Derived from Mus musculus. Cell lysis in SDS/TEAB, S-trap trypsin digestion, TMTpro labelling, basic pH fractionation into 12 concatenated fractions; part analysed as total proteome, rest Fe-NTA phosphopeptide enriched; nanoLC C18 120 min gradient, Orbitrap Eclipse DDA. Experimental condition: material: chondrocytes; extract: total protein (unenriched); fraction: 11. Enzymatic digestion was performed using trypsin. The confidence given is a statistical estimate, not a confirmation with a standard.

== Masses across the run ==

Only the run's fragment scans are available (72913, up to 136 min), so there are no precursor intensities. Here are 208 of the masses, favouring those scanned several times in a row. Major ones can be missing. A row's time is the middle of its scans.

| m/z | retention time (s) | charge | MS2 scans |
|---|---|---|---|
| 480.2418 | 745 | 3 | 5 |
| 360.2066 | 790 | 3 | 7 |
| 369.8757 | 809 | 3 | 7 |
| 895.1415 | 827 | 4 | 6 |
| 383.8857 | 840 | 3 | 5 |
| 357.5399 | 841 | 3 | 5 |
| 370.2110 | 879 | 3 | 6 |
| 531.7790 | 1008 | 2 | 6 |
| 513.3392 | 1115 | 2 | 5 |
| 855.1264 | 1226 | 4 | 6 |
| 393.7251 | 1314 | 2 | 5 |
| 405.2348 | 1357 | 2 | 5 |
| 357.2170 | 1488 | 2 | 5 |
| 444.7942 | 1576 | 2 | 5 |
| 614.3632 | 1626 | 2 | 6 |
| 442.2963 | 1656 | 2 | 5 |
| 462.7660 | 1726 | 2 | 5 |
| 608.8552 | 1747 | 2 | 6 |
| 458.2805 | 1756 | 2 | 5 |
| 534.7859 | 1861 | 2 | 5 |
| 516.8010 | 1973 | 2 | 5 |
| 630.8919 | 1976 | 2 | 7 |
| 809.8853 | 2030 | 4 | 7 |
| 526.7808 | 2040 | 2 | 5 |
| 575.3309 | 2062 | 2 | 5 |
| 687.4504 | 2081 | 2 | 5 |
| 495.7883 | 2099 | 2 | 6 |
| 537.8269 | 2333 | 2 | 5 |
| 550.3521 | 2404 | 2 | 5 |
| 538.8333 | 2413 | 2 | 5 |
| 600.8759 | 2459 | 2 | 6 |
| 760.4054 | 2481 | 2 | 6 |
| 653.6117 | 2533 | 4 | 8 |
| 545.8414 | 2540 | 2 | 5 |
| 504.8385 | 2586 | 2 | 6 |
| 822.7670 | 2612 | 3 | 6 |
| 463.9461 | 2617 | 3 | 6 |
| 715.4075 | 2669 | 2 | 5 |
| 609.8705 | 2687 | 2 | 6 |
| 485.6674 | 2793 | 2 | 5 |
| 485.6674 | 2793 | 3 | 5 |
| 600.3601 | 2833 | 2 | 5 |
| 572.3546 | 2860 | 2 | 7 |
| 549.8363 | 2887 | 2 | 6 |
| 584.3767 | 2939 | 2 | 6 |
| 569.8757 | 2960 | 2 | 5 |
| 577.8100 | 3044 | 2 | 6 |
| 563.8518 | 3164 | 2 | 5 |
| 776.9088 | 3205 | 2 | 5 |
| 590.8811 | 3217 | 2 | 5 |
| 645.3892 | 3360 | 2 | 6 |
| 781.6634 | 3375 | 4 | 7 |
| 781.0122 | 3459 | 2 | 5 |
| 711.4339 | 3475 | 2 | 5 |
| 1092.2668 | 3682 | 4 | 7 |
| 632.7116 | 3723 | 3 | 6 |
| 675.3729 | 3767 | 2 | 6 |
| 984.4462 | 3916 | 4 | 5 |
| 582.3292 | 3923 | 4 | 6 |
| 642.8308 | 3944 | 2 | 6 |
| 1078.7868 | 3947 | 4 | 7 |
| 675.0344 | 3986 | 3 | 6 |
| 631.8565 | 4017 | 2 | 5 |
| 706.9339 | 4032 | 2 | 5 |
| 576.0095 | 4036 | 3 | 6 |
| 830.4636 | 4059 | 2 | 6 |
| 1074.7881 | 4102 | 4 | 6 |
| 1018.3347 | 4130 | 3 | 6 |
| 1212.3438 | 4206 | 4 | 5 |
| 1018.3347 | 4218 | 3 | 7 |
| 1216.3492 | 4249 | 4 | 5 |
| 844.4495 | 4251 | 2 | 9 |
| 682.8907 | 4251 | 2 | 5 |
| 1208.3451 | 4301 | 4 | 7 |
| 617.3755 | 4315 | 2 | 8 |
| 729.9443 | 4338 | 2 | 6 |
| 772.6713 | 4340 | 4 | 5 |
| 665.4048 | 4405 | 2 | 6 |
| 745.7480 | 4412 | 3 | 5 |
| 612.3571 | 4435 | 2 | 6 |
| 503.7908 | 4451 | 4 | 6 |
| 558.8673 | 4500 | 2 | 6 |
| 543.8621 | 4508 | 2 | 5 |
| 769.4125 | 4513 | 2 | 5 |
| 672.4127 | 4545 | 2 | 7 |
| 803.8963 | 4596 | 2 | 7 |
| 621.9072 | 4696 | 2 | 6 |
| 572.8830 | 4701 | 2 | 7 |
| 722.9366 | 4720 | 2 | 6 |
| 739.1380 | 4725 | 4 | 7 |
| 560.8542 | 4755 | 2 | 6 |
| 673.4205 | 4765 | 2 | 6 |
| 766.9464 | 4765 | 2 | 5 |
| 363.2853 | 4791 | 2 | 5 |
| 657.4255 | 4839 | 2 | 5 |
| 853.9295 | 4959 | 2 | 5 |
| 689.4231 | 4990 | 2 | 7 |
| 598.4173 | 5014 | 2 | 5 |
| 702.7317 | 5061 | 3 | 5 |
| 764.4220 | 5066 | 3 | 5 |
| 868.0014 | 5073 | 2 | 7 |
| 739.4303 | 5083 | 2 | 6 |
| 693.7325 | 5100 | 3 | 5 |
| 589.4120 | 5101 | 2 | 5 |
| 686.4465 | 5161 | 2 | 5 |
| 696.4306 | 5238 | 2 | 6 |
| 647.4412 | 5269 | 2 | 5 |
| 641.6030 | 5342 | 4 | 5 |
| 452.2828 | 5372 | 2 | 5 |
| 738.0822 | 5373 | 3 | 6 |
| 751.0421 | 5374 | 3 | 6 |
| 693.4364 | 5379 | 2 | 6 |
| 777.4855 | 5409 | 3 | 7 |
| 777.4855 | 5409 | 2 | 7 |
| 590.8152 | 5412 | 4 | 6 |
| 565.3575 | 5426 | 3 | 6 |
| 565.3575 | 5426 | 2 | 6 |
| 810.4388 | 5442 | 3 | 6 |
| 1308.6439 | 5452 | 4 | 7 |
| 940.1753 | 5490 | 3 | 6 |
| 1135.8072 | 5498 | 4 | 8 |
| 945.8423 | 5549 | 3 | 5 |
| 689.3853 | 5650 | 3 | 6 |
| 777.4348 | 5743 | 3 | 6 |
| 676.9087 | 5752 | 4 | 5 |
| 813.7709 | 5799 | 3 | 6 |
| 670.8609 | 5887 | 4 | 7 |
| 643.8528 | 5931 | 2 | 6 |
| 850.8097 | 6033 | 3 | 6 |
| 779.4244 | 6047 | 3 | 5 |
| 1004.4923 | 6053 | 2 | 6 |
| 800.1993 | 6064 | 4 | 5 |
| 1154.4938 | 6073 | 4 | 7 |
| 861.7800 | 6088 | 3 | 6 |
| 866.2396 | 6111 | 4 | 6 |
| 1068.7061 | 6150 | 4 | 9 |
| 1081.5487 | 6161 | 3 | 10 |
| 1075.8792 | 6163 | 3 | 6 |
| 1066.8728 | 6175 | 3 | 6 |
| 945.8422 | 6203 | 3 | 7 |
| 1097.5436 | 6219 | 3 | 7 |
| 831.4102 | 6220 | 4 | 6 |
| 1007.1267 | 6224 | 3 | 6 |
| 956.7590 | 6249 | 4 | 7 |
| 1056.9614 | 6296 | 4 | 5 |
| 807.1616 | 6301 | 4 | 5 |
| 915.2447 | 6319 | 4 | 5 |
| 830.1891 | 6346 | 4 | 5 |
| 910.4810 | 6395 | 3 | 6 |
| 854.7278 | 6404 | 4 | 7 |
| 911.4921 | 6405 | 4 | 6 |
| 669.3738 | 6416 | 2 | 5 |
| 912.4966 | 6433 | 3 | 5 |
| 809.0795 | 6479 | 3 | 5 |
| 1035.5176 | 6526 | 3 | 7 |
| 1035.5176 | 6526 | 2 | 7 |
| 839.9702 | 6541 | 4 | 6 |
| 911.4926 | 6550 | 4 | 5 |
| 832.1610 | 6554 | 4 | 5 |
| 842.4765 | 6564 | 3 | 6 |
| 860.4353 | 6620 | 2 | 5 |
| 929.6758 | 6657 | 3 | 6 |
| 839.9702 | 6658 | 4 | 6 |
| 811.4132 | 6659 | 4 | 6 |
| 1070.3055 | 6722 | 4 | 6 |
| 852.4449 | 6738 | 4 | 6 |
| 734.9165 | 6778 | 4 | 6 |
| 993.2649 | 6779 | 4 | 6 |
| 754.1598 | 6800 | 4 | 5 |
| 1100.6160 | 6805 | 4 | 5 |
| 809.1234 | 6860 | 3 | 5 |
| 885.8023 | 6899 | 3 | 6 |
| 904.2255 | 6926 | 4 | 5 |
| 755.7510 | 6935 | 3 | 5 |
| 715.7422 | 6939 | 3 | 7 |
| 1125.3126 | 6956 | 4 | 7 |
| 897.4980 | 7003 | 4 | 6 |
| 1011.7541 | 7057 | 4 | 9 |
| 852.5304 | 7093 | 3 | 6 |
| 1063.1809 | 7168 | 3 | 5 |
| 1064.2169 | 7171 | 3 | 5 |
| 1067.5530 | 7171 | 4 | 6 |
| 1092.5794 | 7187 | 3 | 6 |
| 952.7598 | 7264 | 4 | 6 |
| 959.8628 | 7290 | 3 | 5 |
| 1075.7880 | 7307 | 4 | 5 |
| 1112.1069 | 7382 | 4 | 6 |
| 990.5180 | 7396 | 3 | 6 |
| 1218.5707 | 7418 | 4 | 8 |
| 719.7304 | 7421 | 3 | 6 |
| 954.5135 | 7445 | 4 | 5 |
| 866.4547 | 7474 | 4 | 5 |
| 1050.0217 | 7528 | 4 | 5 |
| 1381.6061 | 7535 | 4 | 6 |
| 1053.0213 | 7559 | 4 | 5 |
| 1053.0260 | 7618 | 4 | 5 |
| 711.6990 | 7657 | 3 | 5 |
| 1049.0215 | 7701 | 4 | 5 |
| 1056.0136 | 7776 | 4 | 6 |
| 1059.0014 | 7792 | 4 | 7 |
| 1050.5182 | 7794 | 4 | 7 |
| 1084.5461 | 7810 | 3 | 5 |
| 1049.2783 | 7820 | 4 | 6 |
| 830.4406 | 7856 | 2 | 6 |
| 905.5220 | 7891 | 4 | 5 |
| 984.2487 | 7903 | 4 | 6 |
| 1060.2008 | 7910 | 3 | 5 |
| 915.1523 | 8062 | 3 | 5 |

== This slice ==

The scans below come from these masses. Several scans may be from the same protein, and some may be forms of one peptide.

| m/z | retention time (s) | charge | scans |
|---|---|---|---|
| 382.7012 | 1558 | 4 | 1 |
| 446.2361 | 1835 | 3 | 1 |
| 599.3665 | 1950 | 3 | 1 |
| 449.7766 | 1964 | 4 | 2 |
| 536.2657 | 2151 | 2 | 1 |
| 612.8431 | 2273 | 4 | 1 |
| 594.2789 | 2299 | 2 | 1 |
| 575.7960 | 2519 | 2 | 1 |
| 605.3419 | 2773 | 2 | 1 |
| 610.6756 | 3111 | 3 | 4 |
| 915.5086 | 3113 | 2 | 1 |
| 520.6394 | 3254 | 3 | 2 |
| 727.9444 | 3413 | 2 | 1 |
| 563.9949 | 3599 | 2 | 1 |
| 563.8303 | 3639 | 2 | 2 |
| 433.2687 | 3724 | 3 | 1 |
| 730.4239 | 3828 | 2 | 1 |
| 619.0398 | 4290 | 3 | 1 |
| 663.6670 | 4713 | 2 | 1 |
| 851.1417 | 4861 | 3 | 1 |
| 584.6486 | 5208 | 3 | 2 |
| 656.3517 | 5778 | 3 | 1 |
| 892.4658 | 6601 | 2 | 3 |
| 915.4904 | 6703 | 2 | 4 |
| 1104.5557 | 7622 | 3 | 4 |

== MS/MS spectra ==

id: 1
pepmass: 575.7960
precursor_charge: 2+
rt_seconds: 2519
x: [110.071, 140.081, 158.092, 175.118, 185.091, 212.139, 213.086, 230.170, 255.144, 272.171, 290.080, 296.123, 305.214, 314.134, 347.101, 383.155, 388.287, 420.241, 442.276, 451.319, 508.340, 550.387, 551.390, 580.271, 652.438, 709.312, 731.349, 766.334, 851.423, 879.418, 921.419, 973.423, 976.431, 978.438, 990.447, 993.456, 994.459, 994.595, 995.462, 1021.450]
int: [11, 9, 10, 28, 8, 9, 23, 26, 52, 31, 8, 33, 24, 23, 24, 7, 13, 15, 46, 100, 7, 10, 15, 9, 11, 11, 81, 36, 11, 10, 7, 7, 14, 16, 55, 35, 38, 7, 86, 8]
Assignment: (tmtpro)-DC(cam)EGLPR
Assignment confidence: confident, 99%
Peak annotations: 731.349 (y6), 255.144 (y2-NH3), 442.276 (y4), 766.334 (b4), 272.171 (y2), 175.118 (y1), 305.214 (intact tag), 347.101 (internal C(cam)EG), 420.241 (b1), 851.423 (a5), 709.312 (b3), 158.092 (y1-NH3), 879.418 (b5), 580.271 (b2)

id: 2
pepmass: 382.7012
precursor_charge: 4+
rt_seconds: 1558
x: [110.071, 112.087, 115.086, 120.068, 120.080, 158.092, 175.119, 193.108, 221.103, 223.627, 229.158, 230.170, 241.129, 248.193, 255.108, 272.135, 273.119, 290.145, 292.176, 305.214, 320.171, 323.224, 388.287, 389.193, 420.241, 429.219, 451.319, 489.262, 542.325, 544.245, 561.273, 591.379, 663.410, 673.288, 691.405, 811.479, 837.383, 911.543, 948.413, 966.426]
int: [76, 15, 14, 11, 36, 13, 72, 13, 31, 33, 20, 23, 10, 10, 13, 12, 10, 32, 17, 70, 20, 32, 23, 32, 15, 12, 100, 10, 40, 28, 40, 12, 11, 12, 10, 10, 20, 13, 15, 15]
Assignment: (tmtpro)-TREFEDRDR
Assignment confidence: confident, 99%
Peak annotations: 175.119 (y1), 305.214 (intact tag), 561.273 (y4), 120.080 (imm(F)), 223.627 (y3++), 290.145 (y2), 544.245 (y4-NH3), 837.383 (y6), 112.087 (imm(R-NH3)), 948.413 (y7-H2O), 966.426 (y7), 158.092 (y1-NH3), 272.135 (y2-H2O), 673.288 (y5-NH3), 429.219 (y3-NH3), 663.410 (a3), 273.119 (y2-NH3), 691.405 (b3)

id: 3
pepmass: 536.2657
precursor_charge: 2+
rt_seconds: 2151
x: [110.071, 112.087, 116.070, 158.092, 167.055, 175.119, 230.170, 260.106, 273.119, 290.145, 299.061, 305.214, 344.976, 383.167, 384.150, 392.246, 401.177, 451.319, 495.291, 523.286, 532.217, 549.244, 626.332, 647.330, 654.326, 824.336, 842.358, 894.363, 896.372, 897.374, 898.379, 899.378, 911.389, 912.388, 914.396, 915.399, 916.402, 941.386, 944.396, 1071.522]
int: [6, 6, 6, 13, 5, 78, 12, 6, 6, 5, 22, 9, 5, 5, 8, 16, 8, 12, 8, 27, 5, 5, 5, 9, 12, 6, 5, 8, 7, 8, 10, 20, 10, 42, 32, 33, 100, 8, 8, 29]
Assignment: (tmtpro)-M(ox)AMDAGR
Assignment confidence: probable, 90%
Peak annotations: 175.119 (y1), 1071.522 (parent), 523.286 (b2), 158.092 (y1-NH3), 654.326 (b3), 305.214 (intact tag), 401.177 (y4-NH3), 495.291 (a2), 112.087 (imm(R-NH3)), 532.217 (y5-NH3), 549.244 (y5), 626.332 (a3)

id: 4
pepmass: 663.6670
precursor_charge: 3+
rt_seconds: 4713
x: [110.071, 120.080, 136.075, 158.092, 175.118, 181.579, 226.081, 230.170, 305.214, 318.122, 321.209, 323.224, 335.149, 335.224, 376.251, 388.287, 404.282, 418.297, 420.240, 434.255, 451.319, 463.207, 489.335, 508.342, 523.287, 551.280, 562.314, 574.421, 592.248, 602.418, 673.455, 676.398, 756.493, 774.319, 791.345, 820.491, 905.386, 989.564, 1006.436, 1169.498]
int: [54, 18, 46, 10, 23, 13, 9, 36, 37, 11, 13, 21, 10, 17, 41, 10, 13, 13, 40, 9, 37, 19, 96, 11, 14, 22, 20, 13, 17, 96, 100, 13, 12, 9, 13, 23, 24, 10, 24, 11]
Assignment: (tmtpro)-ALLAM(ox)YTNQAEQC(cam)R
Assignment confidence: confident, 99%
Peak annotations: 673.455 (b4), 489.335 (b2), 602.418 (b3), 136.075 (imm(Y)), 376.251 (b1), 305.214 (intact tag), 905.386 (y7), 1006.436 (y8), 820.491 (b5), 175.118 (y1), 463.207 (y3), 592.248 (y4), 791.345 (y6), 574.421 (a3), 756.493 (b5-CH4SO), 318.122 (y2-NH3), 1169.498 (y9), 158.092 (y1-NH3), 335.149 (y2), 774.319 (y6-NH3)

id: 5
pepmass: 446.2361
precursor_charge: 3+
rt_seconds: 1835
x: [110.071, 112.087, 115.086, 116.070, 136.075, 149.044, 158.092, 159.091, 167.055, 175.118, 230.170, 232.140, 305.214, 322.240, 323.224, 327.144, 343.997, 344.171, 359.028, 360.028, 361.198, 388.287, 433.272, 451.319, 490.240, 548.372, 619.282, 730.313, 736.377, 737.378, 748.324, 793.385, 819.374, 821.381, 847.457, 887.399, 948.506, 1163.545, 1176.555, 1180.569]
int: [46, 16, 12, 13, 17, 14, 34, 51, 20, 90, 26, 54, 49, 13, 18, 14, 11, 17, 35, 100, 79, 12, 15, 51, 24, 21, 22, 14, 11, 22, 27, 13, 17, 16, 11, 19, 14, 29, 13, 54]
Assignment: (tmtpro)-QREEEWR
Assignment confidence: confident, 99%
Peak annotations: 175.118 (y1), 361.198 (y2), 159.091 (imm(W)), 305.214 (intact tag), 158.092 (y1-NH3), 748.324 (y5), 490.240 (y3), 619.282 (y4), 887.399 (y6-NH3), 344.171 (y2-NH3), 112.087 (imm(R-NH3)), 433.272 (b1), 730.313 (y5-H2O), 847.457 (b4)

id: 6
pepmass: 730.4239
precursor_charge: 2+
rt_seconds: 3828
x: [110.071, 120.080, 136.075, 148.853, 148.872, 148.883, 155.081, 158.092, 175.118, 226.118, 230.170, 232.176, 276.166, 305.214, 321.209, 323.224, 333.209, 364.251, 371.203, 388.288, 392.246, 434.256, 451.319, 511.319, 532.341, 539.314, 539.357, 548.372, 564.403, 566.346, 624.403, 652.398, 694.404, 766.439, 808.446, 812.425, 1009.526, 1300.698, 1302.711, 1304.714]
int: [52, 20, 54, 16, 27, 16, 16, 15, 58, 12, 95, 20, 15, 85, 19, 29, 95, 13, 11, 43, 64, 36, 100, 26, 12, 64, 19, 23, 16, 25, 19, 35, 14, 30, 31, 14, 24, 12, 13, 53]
Assignment: (tmtpro)-SFINQDK(tmtpro)
Assignment confidence: confident, 99%
Peak annotations: 451.319 (y1), 305.214 (intact tag), 392.246 (b1), 539.314 (b2), 652.398 (b3), 808.446 (y4), 766.439 (b4), 511.319 (a2), 566.346 (y2), 1009.526 (b6), 120.080 (imm(F)), 624.403 (a3), 694.404 (y3), 364.251 (a1)

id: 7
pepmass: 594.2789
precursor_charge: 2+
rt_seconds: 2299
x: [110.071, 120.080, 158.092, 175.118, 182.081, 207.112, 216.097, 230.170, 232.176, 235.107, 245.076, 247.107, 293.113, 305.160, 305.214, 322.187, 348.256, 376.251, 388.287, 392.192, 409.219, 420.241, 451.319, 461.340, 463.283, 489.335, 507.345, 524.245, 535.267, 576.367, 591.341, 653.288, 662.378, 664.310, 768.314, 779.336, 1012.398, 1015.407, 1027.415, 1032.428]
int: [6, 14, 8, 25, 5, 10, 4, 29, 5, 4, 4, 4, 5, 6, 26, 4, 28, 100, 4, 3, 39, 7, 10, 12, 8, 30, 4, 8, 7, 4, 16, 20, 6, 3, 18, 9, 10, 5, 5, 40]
Assignment: (tmtpro)-DDEDSFR
Assignment confidence: confident, 99%
Peak annotations: 409.219 (y3), 305.214 (intact tag), 175.118 (y1), 653.288 (y5), 768.314 (y6), 120.080 (imm(F)), 779.336 (b4), 524.245 (y4), 158.092 (y1-NH3), 420.241 (b1), 535.267 (b2), 305.160 (y2-NH3), 322.187 (y2), 392.192 (y3-NH3), 664.310 (b3)

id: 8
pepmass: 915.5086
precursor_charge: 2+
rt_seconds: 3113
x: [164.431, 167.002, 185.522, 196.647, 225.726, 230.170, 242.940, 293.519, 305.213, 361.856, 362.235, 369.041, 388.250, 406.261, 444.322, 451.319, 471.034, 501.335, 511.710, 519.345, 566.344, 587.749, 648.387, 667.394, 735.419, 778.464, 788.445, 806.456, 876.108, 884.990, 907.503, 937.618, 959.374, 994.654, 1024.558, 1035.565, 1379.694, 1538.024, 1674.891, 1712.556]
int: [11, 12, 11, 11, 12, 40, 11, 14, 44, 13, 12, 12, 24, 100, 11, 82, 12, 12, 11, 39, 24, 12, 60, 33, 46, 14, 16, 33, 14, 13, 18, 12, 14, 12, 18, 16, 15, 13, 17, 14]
Assignment: (tmtpro)-TIESATQQTDK(tmtpro)
Assignment confidence: confident, 99%
Peak annotations: 406.261 (b1), 451.319 (y1), 648.387 (b3), 735.419 (b4), 305.213 (intact tag), 519.345 (b2), 806.456 (b5), 667.394 (y3), 566.344 (y2), 1024.558 (y6), 907.503 (b6), 1035.565 (b7), 788.445 (b5-H2O), 1379.694 (b10), 778.464 (a5), 501.335 (b2-H2O)

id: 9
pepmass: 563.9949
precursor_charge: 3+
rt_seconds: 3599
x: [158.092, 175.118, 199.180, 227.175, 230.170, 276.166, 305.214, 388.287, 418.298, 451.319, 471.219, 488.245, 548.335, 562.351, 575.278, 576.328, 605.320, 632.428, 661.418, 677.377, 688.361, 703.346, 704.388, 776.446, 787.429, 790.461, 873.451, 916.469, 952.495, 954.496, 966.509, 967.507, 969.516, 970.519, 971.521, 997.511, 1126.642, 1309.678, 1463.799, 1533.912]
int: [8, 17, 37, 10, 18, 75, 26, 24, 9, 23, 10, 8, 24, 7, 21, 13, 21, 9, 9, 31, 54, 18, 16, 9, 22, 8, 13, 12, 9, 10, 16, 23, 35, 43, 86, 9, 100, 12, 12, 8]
Assignment: LIDK(tmtpro)EVISPDTR
Assignment confidence: confident, 99%
Peak annotations: 276.166 (y2), 688.361 (y6), 199.180 (a2), 677.377 (internal DK(tmtpro)E), 305.214 (intact tag), 787.429 (y7), 575.278 (y5), 175.118 (y1), 1463.799 (y10), 916.469 (y8), 471.219 (y4-NH3), 227.175 (b2), 661.418 (internal IDK(tmtpro)), 776.446 (internal DK(tmtpro)EV), 158.092 (y1-NH3), 488.245 (y4), 790.461 (internal IDK(tmtpro)E)

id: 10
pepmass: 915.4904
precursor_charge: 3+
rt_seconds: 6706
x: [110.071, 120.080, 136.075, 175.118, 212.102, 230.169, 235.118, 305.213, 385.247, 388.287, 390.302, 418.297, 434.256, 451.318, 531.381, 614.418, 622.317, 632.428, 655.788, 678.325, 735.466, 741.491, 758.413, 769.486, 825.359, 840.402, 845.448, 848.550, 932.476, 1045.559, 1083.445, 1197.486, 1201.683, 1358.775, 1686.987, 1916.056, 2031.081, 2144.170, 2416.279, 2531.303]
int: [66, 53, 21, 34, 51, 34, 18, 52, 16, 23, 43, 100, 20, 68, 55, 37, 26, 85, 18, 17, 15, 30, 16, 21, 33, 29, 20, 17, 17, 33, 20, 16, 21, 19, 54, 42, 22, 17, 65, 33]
Assignment: (tmtpro)-EDEM(ox)EENLTQVGSILGNLK(tmtpro) via the M+1 peak
Assignment confidence: probable, 90%
Peak annotations: 451.318 (y1), 305.213 (intact tag), 825.359 (b4), 1083.445 (b6), 434.256 (b1), 678.325 (b3), 848.550 (y5), 1197.486 (b7), 735.466 (y4)

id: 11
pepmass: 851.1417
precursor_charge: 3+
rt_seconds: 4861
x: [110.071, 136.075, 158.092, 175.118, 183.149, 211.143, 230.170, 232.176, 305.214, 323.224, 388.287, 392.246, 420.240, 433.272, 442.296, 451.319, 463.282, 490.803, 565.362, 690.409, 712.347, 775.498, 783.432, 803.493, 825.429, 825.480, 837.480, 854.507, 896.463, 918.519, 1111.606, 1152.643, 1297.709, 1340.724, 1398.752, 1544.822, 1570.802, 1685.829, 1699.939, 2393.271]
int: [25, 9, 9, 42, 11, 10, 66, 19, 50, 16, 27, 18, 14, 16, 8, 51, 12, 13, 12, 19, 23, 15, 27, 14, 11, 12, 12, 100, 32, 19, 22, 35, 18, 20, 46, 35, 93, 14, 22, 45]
Assignment: (tmtpro)-QK(tmtpro)N(deam)GDTSVQEPLLNLER via the M+1 peak
Assignment confidence: probable, 85%
Not ruled out: other (unlikely, 15%)
Peak annotations: 854.507 (y7), 1570.802 (y14), 305.214 (intact tag), 1398.752 (y12), 175.118 (y1), 1152.643 (b5), 1111.606 (y9), 1340.724 (b7), 1297.709 (y11), 433.272 (b1), 1685.829 (y15), 490.803 (b3++), 837.480 (y7-NH3), 183.149 (internal PL-CO), 211.143 (internal PL), 158.092 (y1-NH3)

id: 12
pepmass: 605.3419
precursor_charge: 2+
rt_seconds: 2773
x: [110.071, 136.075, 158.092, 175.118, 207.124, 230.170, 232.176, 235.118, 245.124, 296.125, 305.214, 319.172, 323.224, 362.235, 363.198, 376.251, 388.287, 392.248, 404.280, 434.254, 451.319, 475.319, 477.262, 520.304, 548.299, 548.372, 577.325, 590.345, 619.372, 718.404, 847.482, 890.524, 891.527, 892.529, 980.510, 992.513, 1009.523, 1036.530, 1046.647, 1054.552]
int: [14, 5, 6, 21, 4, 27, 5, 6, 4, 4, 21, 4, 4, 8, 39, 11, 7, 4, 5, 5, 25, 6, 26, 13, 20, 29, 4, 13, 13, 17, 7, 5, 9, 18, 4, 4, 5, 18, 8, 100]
Assignment: (tmtpro)-GTGVLDTSR
Assignment confidence: confident, 99%
Peak annotations: 363.198 (y3), 175.118 (y1), 305.214 (intact tag), 619.372 (b4), 520.304 (b3), 362.235 (b1), 847.482 (b6), 158.092 (y1-NH3), 245.124 (y2-NH3)

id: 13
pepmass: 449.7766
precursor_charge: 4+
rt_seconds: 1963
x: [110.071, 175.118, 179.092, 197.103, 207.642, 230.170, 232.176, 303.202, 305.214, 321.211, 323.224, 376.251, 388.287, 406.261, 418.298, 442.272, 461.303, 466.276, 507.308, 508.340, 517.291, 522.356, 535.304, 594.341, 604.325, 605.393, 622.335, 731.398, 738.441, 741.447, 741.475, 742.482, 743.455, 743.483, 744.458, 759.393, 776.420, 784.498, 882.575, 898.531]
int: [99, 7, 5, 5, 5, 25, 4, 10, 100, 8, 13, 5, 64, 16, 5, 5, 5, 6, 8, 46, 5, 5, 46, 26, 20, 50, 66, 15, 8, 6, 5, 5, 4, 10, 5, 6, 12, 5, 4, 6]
Assignment: (tmtpro)-TESHK(tmtpro)PGK(tmtpro)
Assignment confidence: confident, 99%
Peak annotations: 305.214 (intact tag), 110.071 (imm(H)), 622.335 (b3), 605.393 (y3), 535.304 (b2), 508.340 (y2), 594.341 (a3), 604.325 (b3-H2O), 406.261 (b1), 731.398 (a4), 303.202 (y3++), 507.308 (a2), 759.393 (b4), 517.291 (b2-H2O)

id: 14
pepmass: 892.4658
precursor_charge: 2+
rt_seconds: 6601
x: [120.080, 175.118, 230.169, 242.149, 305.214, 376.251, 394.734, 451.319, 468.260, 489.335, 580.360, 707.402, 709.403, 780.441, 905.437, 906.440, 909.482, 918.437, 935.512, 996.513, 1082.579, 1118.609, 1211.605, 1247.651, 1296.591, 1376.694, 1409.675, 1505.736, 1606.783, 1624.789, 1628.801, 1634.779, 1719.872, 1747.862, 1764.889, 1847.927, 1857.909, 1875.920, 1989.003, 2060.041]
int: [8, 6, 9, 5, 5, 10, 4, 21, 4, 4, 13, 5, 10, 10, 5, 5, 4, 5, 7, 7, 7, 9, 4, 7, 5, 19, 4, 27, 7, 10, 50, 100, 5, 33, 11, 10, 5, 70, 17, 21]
Assignment: (tmtpro)-ALFAGDIEEMVER
Assignment confidence: probable, 90%
Peak annotations: 376.251 (b1), 120.080 (imm(F)), 175.118 (y1), 906.440 (y7 M+1), 905.437 (y7), 305.214 (intact tag), 489.335 (b2)
Probably co-isolated: (tmtpro)-APFSVEFVFESGSAATGGNQASGR/3 at m/z 893.11, with 707.402 (b4), 918.437 (y10), 935.512 (b6), 1082.579 (b7), 1989.003 (b17)

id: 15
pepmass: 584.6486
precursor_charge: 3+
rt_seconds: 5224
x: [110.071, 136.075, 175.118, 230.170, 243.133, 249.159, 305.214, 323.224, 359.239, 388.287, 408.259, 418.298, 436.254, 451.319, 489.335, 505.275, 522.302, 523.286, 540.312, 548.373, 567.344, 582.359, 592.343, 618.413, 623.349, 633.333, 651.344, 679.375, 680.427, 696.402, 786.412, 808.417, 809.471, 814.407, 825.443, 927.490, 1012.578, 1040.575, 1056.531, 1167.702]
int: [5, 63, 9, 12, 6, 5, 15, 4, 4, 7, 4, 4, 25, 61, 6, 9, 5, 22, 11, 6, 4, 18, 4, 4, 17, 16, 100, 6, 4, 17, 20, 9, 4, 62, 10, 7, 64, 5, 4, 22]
Assignment: (tmtpro)-MSQYLENMK(tmtpro)
Assignment confidence: confident, 99%
Peak annotations: 651.344 (b3), 136.075 (imm(Y)), 814.407 (b4), 451.319 (y1), 436.254 (b1), 523.286 (b2), 786.412 (a4), 582.359 (y2), 696.402 (y3), 623.349 (a3), 633.333 (b3-H2O), 305.214 (intact tag), 825.443 (y4), 505.275 (b2-H2O), 808.417 (y4-NH3), 927.490 (b5), 679.375 (y3-NH3), 243.133 (internal LE), 408.259 (a1), 1056.531 (b6)

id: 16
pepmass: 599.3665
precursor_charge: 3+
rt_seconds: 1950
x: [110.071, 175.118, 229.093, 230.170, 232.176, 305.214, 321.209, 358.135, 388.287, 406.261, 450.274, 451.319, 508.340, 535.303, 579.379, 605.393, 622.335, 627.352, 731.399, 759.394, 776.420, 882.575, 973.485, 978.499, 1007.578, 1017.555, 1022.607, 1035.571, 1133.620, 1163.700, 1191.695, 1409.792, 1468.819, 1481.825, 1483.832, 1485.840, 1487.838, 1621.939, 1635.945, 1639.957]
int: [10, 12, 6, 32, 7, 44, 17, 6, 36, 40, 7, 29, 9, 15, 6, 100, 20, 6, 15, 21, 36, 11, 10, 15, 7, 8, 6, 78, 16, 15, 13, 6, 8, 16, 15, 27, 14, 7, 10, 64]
The same neutral mass as scan 13, at another charge and at about the same time. The peaks in common include that scan's b1, b2, b3, b4, y2 and y3.
Assignment: (tmtpro)-TESHK(tmtpro)PGK(tmtpro)
Assignment confidence: confident, 99%
Peak annotations: 605.393 (y3), 305.214 (intact tag), 406.261 (b1), 451.319 (y1), 759.394 (b4), 622.335 (b3), 1163.700 (a5), 731.399 (a4), 535.303 (b2), 1191.695 (b5), 110.071 (imm(H)), 508.340 (y2)

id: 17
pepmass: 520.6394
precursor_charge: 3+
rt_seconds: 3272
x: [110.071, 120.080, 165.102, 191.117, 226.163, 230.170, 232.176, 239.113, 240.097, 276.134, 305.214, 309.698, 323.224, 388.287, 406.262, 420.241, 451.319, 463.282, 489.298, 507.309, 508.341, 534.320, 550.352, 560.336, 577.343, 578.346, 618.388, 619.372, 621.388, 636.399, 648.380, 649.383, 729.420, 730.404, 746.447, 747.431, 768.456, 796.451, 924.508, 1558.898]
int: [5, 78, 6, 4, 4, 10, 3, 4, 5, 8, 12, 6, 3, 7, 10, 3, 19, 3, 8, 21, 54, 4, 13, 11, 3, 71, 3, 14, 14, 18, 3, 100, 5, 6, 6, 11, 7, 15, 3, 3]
Assignment: (tmtpro)-TTAAFQQGK(tmtpro)
Assignment confidence: confident, 99%
Peak annotations: 649.383 (b4), 120.080 (imm(F)), 578.346 (b3), 508.341 (y2), 507.309 (b2), 451.319 (y1), 636.399 (y3), 796.451 (b5), 621.388 (a4), 619.372 (y3-NH3), 550.352 (a3), 305.214 (intact tag), 560.336 (b3-H2O), 747.431 (y4-NH3), 406.262 (b1), 276.134 (internal FQ), 489.298 (b2-H2O), 768.456 (a5), 746.447 (y4-H2O), 226.163 (y1++), 618.388 (y3-H2O), 924.508 (b6)

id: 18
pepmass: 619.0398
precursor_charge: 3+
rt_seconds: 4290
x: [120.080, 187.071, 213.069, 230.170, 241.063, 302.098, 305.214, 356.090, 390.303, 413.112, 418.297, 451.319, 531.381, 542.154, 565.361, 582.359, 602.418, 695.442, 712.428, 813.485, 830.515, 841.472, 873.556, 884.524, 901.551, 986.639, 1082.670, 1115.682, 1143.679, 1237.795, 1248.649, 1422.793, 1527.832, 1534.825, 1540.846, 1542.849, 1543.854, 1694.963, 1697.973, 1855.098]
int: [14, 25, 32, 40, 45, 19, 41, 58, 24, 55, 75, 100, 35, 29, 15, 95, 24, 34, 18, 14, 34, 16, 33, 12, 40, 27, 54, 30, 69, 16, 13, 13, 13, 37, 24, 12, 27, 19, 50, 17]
Assignment: (tmtpro)-RQLQAIEFNK(tmtpro)
Assignment confidence: confident, 99%
Peak annotations: 451.319 (y1), 1143.679 (b7), 305.214 (intact tag), 901.551 (b5), 830.515 (b4), 873.556 (a5), 1115.682 (a7), 712.428 (y3), 1855.098 (parent), 841.472 (y4), 565.361 (y2), 120.080 (imm(F)), 813.485 (b4-NH3), 884.524 (b5-NH3)

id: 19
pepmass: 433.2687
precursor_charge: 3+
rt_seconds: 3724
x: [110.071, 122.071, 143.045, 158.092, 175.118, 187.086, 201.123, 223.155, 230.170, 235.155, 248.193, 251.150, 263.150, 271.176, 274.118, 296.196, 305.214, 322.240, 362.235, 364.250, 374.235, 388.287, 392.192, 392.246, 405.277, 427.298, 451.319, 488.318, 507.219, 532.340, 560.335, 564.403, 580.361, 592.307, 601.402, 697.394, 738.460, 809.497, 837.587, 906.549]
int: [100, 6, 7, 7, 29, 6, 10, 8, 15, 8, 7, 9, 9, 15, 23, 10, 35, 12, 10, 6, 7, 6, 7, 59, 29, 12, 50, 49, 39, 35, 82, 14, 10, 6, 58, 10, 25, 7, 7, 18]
Assignment: (tmtpro)-SPAHLSLIR
Assignment confidence: confident, 99%
Peak annotations: 110.071 (imm(H)), 560.335 (b3), 392.246 (b1), 601.402 (y5), 488.318 (y4), 305.214 (intact tag), 532.340 (a3), 175.118 (y1), 738.460 (y6), 906.549 (y8), 271.176 (y2-NH3), 201.123 (internal LS), 697.394 (b4), 251.150 (internal HL), 223.155 (internal HL-CO), 809.497 (y7), 158.092 (y1-NH3), 364.250 (a1)

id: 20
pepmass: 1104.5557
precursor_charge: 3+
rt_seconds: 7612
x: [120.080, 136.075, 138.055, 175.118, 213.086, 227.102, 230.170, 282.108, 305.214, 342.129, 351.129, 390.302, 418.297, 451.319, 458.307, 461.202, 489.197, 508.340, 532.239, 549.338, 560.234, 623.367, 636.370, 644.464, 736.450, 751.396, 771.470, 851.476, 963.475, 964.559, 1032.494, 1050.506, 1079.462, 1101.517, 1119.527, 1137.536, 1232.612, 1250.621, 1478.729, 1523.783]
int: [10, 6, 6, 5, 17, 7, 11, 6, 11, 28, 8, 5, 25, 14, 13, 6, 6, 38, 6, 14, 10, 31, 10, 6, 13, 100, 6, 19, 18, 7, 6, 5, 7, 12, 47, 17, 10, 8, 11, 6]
Assignment: (tmtpro)-LMSDPDSSIIDFYPEDFAIDLN(deam)GK(tmtpro)
Assignment confidence: confident, 99%
Peak annotations: 751.396 (b4), 1119.527 (b8-H2O), 508.340 (y2), 623.367 (y3), 342.129 (internal PED), 418.297 (b1), 851.476 (y5), 963.475 (b6), 1137.536 (b8), 213.086 (internal DP), 451.319 (y1), 549.338 (b2), 736.450 (y4), 305.214 (intact tag), 1478.729 (b11), 120.080 (imm(F)), 636.370 (b3), 1232.612 (y19++), 560.234 (internal PEDFA), 1250.621 (b9), 964.559 (y6), 227.102 (internal PE), 136.075 (imm(Y)), 1032.494 (b7-H2O), 489.197 (internal PEDF), 1523.783 (y11), 1050.506 (b7), 390.302 (a1)

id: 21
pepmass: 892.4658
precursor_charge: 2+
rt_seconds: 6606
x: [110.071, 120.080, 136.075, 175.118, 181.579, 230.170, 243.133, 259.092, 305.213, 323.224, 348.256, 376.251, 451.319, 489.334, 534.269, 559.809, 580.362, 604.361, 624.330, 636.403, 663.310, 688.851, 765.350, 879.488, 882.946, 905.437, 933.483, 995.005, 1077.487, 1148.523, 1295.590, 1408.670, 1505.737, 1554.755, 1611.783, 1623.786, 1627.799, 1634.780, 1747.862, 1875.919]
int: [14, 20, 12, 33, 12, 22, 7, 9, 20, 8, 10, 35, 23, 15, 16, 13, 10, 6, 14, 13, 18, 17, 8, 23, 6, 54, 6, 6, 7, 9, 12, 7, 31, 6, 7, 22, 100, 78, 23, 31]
Same precursor as scan 14 and at about the same time. The peaks in common include that scan's b1, b2, y1 and y7.
Assignment: (tmtpro)-ALFAGDIEEMVER
Assignment confidence: confident, 99%
Peak annotations: 905.437 (y7), 376.251 (b1), 175.118 (y1), 879.488 (b6), 305.213 (intact tag), 120.080 (imm(F)), 663.310 (y5), 534.269 (y4), 489.334 (b2), 636.403 (b3), 1295.590 (y11), 348.256 (a1), 1148.523 (y10), 1077.487 (y9), 1408.670 (y12)

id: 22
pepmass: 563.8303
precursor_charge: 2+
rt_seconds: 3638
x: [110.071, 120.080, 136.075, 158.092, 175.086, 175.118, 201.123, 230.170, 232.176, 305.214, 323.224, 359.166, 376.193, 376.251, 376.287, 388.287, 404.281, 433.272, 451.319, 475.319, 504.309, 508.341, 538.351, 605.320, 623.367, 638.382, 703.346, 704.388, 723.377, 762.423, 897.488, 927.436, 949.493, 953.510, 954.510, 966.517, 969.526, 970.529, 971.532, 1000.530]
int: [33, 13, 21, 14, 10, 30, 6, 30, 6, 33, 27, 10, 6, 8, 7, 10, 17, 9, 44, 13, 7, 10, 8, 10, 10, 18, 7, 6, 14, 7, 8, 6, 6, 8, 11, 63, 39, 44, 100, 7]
Assignment: (tmtpro)-VAYLSGGR
Assignment confidence: confident, 99%
Peak annotations: 305.214 (intact tag), 175.118 (y1), 136.075 (imm(Y)), 638.382 (b3), 404.281 (b1), 723.377 (y7), 158.092 (y1-NH3), 475.319 (b2), 359.166 (y4-NH3), 376.287 (a1), 376.193 (y4)

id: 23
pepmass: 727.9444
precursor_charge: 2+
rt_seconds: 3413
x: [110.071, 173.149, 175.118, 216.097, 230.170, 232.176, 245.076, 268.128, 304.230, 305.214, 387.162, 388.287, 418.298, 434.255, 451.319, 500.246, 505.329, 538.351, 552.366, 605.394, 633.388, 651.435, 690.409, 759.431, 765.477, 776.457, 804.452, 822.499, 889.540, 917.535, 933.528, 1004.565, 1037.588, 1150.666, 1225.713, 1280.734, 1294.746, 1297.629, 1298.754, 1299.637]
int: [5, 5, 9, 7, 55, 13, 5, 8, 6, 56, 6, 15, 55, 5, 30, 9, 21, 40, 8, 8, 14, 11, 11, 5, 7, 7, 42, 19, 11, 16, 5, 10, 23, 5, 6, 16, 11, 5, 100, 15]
Assignment: (tmtpro)-ISQGNISK(tmtpro)
Assignment confidence: confident, 99%
Peak annotations: 305.214 (intact tag), 418.298 (b1), 804.452 (b5), 538.351 (y2), 451.319 (y1), 1037.588 (y7), 505.329 (b2), 822.499 (y5), 917.535 (b6), 633.388 (b3), 651.435 (y3), 690.409 (b4), 889.540 (a6), 1004.565 (b7), 605.394 (a3), 216.097 (internal SQ), 776.457 (a5), 765.477 (y4), 387.162 (internal SQGN), 933.528 (y6-NH3)

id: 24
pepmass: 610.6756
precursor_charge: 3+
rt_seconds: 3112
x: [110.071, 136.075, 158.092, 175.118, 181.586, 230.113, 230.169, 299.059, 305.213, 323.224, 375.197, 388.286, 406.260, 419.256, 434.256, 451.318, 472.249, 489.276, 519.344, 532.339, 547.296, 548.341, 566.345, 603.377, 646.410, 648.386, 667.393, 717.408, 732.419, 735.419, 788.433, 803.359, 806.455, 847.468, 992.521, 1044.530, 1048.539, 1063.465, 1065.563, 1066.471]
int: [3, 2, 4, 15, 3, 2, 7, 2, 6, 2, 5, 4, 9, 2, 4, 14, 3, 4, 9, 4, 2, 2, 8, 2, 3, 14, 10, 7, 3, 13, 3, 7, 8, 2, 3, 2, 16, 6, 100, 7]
Same neutral mass as scan 8, at another charge and at about the same time. Recurring here: scan 8's b1, b2, b3, b4, b5, y1, y2 and y3.
Assignment: (tmtpro)-TIESATQQTDK(tmtpro)
Assignment confidence: confident, 99%
Peak annotations: 648.386 (b3), 451.318 (y1), 735.419 (b4), 667.393 (y3), 406.260 (b1), 519.344 (b2), 566.345 (y2), 806.455 (b5), 717.408 (b4-H2O), 305.213 (intact tag)

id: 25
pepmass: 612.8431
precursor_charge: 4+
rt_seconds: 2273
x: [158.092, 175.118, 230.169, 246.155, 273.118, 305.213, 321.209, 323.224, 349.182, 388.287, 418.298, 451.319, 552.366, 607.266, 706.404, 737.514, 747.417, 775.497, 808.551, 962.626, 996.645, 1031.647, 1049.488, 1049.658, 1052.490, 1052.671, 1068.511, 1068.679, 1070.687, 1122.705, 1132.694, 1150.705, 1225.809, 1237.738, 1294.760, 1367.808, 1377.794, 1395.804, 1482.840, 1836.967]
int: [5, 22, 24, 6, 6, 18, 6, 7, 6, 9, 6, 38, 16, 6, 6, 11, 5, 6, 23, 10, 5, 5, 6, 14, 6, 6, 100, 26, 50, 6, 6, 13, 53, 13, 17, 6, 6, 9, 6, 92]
Assignment: (tmtpro)-K(tmtpro)APGSTSGTSQDGNTK(tmtpro)
Assignment confidence: confident, 99%
Peak annotations: 451.319 (y1), 808.551 (b2), 305.213 (intact tag), 1294.760 (b8), 552.366 (y2), 1049.658 (b5), 1150.705 (b6), 1237.738 (b7), 737.514 (b1), 962.626 (b4), 1395.804 (b9), 706.404 (y4-NH3), 1377.794 (b9-H2O), 273.118 (internal GNT), 1132.694 (b6-H2O), 1367.808 (a9), 1122.705 (a6), 1482.840 (b10), 1031.647 (b5-H2O)

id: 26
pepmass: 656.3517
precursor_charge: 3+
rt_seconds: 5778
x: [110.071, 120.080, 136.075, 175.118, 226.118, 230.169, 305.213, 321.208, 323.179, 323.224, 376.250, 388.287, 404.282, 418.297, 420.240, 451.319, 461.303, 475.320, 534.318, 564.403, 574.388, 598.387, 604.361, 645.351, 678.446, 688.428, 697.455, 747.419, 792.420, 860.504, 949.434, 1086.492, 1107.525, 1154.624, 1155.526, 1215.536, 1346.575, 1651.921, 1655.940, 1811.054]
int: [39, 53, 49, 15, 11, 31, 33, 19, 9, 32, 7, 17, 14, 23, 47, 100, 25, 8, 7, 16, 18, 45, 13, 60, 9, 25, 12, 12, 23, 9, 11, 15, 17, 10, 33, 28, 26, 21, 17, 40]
Assignment: (tmtpro)-DPQFAEDYVFK(tmtpro)
Assignment confidence: confident, 99%
Peak annotations: 451.319 (y1), 645.351 (b3), 120.080 (imm(F)), 136.075 (imm(Y)), 420.240 (b1), 598.387 (y2), 305.213 (intact tag), 792.420 (b4), 1107.525 (b7), 697.455 (y3), 226.118 (internal PQ)

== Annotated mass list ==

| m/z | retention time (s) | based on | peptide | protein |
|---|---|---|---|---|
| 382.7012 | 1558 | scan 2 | (tmtpro)-TREFEDRDR | Cbfb (or a close relative) |
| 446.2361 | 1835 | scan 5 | (tmtpro)-QREEEWR | Cdc37l1 |
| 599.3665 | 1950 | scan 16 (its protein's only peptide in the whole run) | (tmtpro)-TESHK(tmtpro)PGK(tmtpro) | H2ac21 (rests on one peptide) |
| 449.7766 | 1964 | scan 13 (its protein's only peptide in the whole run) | (tmtpro)-TESHK(tmtpro)PGK(tmtpro) | H2ac21 (rests on one peptide) |
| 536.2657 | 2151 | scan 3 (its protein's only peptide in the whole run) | (tmtpro)-M(ox)AMDAGR | Myt1l (rests on one peptide) |
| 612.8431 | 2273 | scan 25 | (tmtpro)-K(tmtpro)APGSTSGTSQDGNTK(tmtpro) | Trio |
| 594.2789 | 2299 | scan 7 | (tmtpro)-DDEDSFR | Xrn2 |
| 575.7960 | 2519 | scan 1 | (tmtpro)-DC(cam)EGLPR | Xrn2 |
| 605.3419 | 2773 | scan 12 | (tmtpro)-GTGVLDTSR | Trio |
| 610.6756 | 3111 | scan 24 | (tmtpro)-TIESATQQTDK(tmtpro) | Srp72 |
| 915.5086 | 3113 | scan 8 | (tmtpro)-TIESATQQTDK(tmtpro) | Srp72 |
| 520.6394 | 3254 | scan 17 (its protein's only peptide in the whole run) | (tmtpro)-TTAAFQQGK(tmtpro) | Snrpc (rests on one peptide) |
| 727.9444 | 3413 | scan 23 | (tmtpro)-ISQGNISK(tmtpro) | Srp72 |
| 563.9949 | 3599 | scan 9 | LIDK(tmtpro)EVISPDTR | Cyb5r3 |
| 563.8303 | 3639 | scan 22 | (tmtpro)-VAYLSGGR | Trio |
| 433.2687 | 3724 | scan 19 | (tmtpro)-SPAHLSLIR | Srp72 |
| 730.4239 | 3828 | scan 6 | (tmtpro)-SFINQDK(tmtpro) | Cdc37l1 |
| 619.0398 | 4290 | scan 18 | (tmtpro)-RQLQAIEFNK(tmtpro) | Srp72 |
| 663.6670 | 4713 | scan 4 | (tmtpro)-ALLAM(ox)YTNQAEQC(cam)R | Srp72 |
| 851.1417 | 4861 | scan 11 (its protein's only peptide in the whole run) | (tmtpro)-QK(tmtpro)N(deam)GDTSVQEPLLNLER via the M+1 peak | Mrps34 (rests on one peptide) |
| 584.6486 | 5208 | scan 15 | (tmtpro)-MSQYLENMK(tmtpro) | Cyb5r3 |
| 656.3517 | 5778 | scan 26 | (tmtpro)-DPQFAEDYVFK(tmtpro) | Xrn2 |
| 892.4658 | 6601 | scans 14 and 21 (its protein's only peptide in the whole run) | (tmtpro)-ALFAGDIEEMVER | Elac2 (rests on one peptide) |
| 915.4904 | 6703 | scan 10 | (tmtpro)-EDEM(ox)EENLTQVGSILGNLK(tmtpro) via the M+1 peak | Snap23 |
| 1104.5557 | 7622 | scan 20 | (tmtpro)-LMSDPDSSIIDFYPEDFAIDLN(deam)GK(tmtpro) | Xrn2 |

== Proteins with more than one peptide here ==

- Scans 1, 7, 20 and 26: 4 peptides of 5'-3' exoribonuclease 2 (Xrn2, Q9DBR1). These scans cover residues 275-281, 409-415, 617-640 and 757-767 of its 951 residues.
- Scans 4, 8, 18, 19, 23 and 24: 5 peptides of Signal recognition particle subunit SRP72 (Srp72, F8VQC1). These scans cover residues 100-110, 301-324, 384-391 and 443-451 of its 671 residues.
- Scans 5 and 6: 2 peptides of Hsp90 co-chaperone Cdc37-like 1 (Cdc37l1, Q9CZP7). These scans cover residues 105-111 and 139-145 of its 335 residues.
- Scans 9 and 15: 2 peptides of NADH-cytochrome b5 reductase 3 (Cyb5r3, Q9DCN2). These scans cover residues 47-58 and 127-135 of its 301 residues.
- Scans 12, 22 and 25: 3 peptides of Triple functional domain protein (Trio, Q0KL02). These scans cover residues 73-80, 2423-2438 and 3062-3070 of its 3102 residues.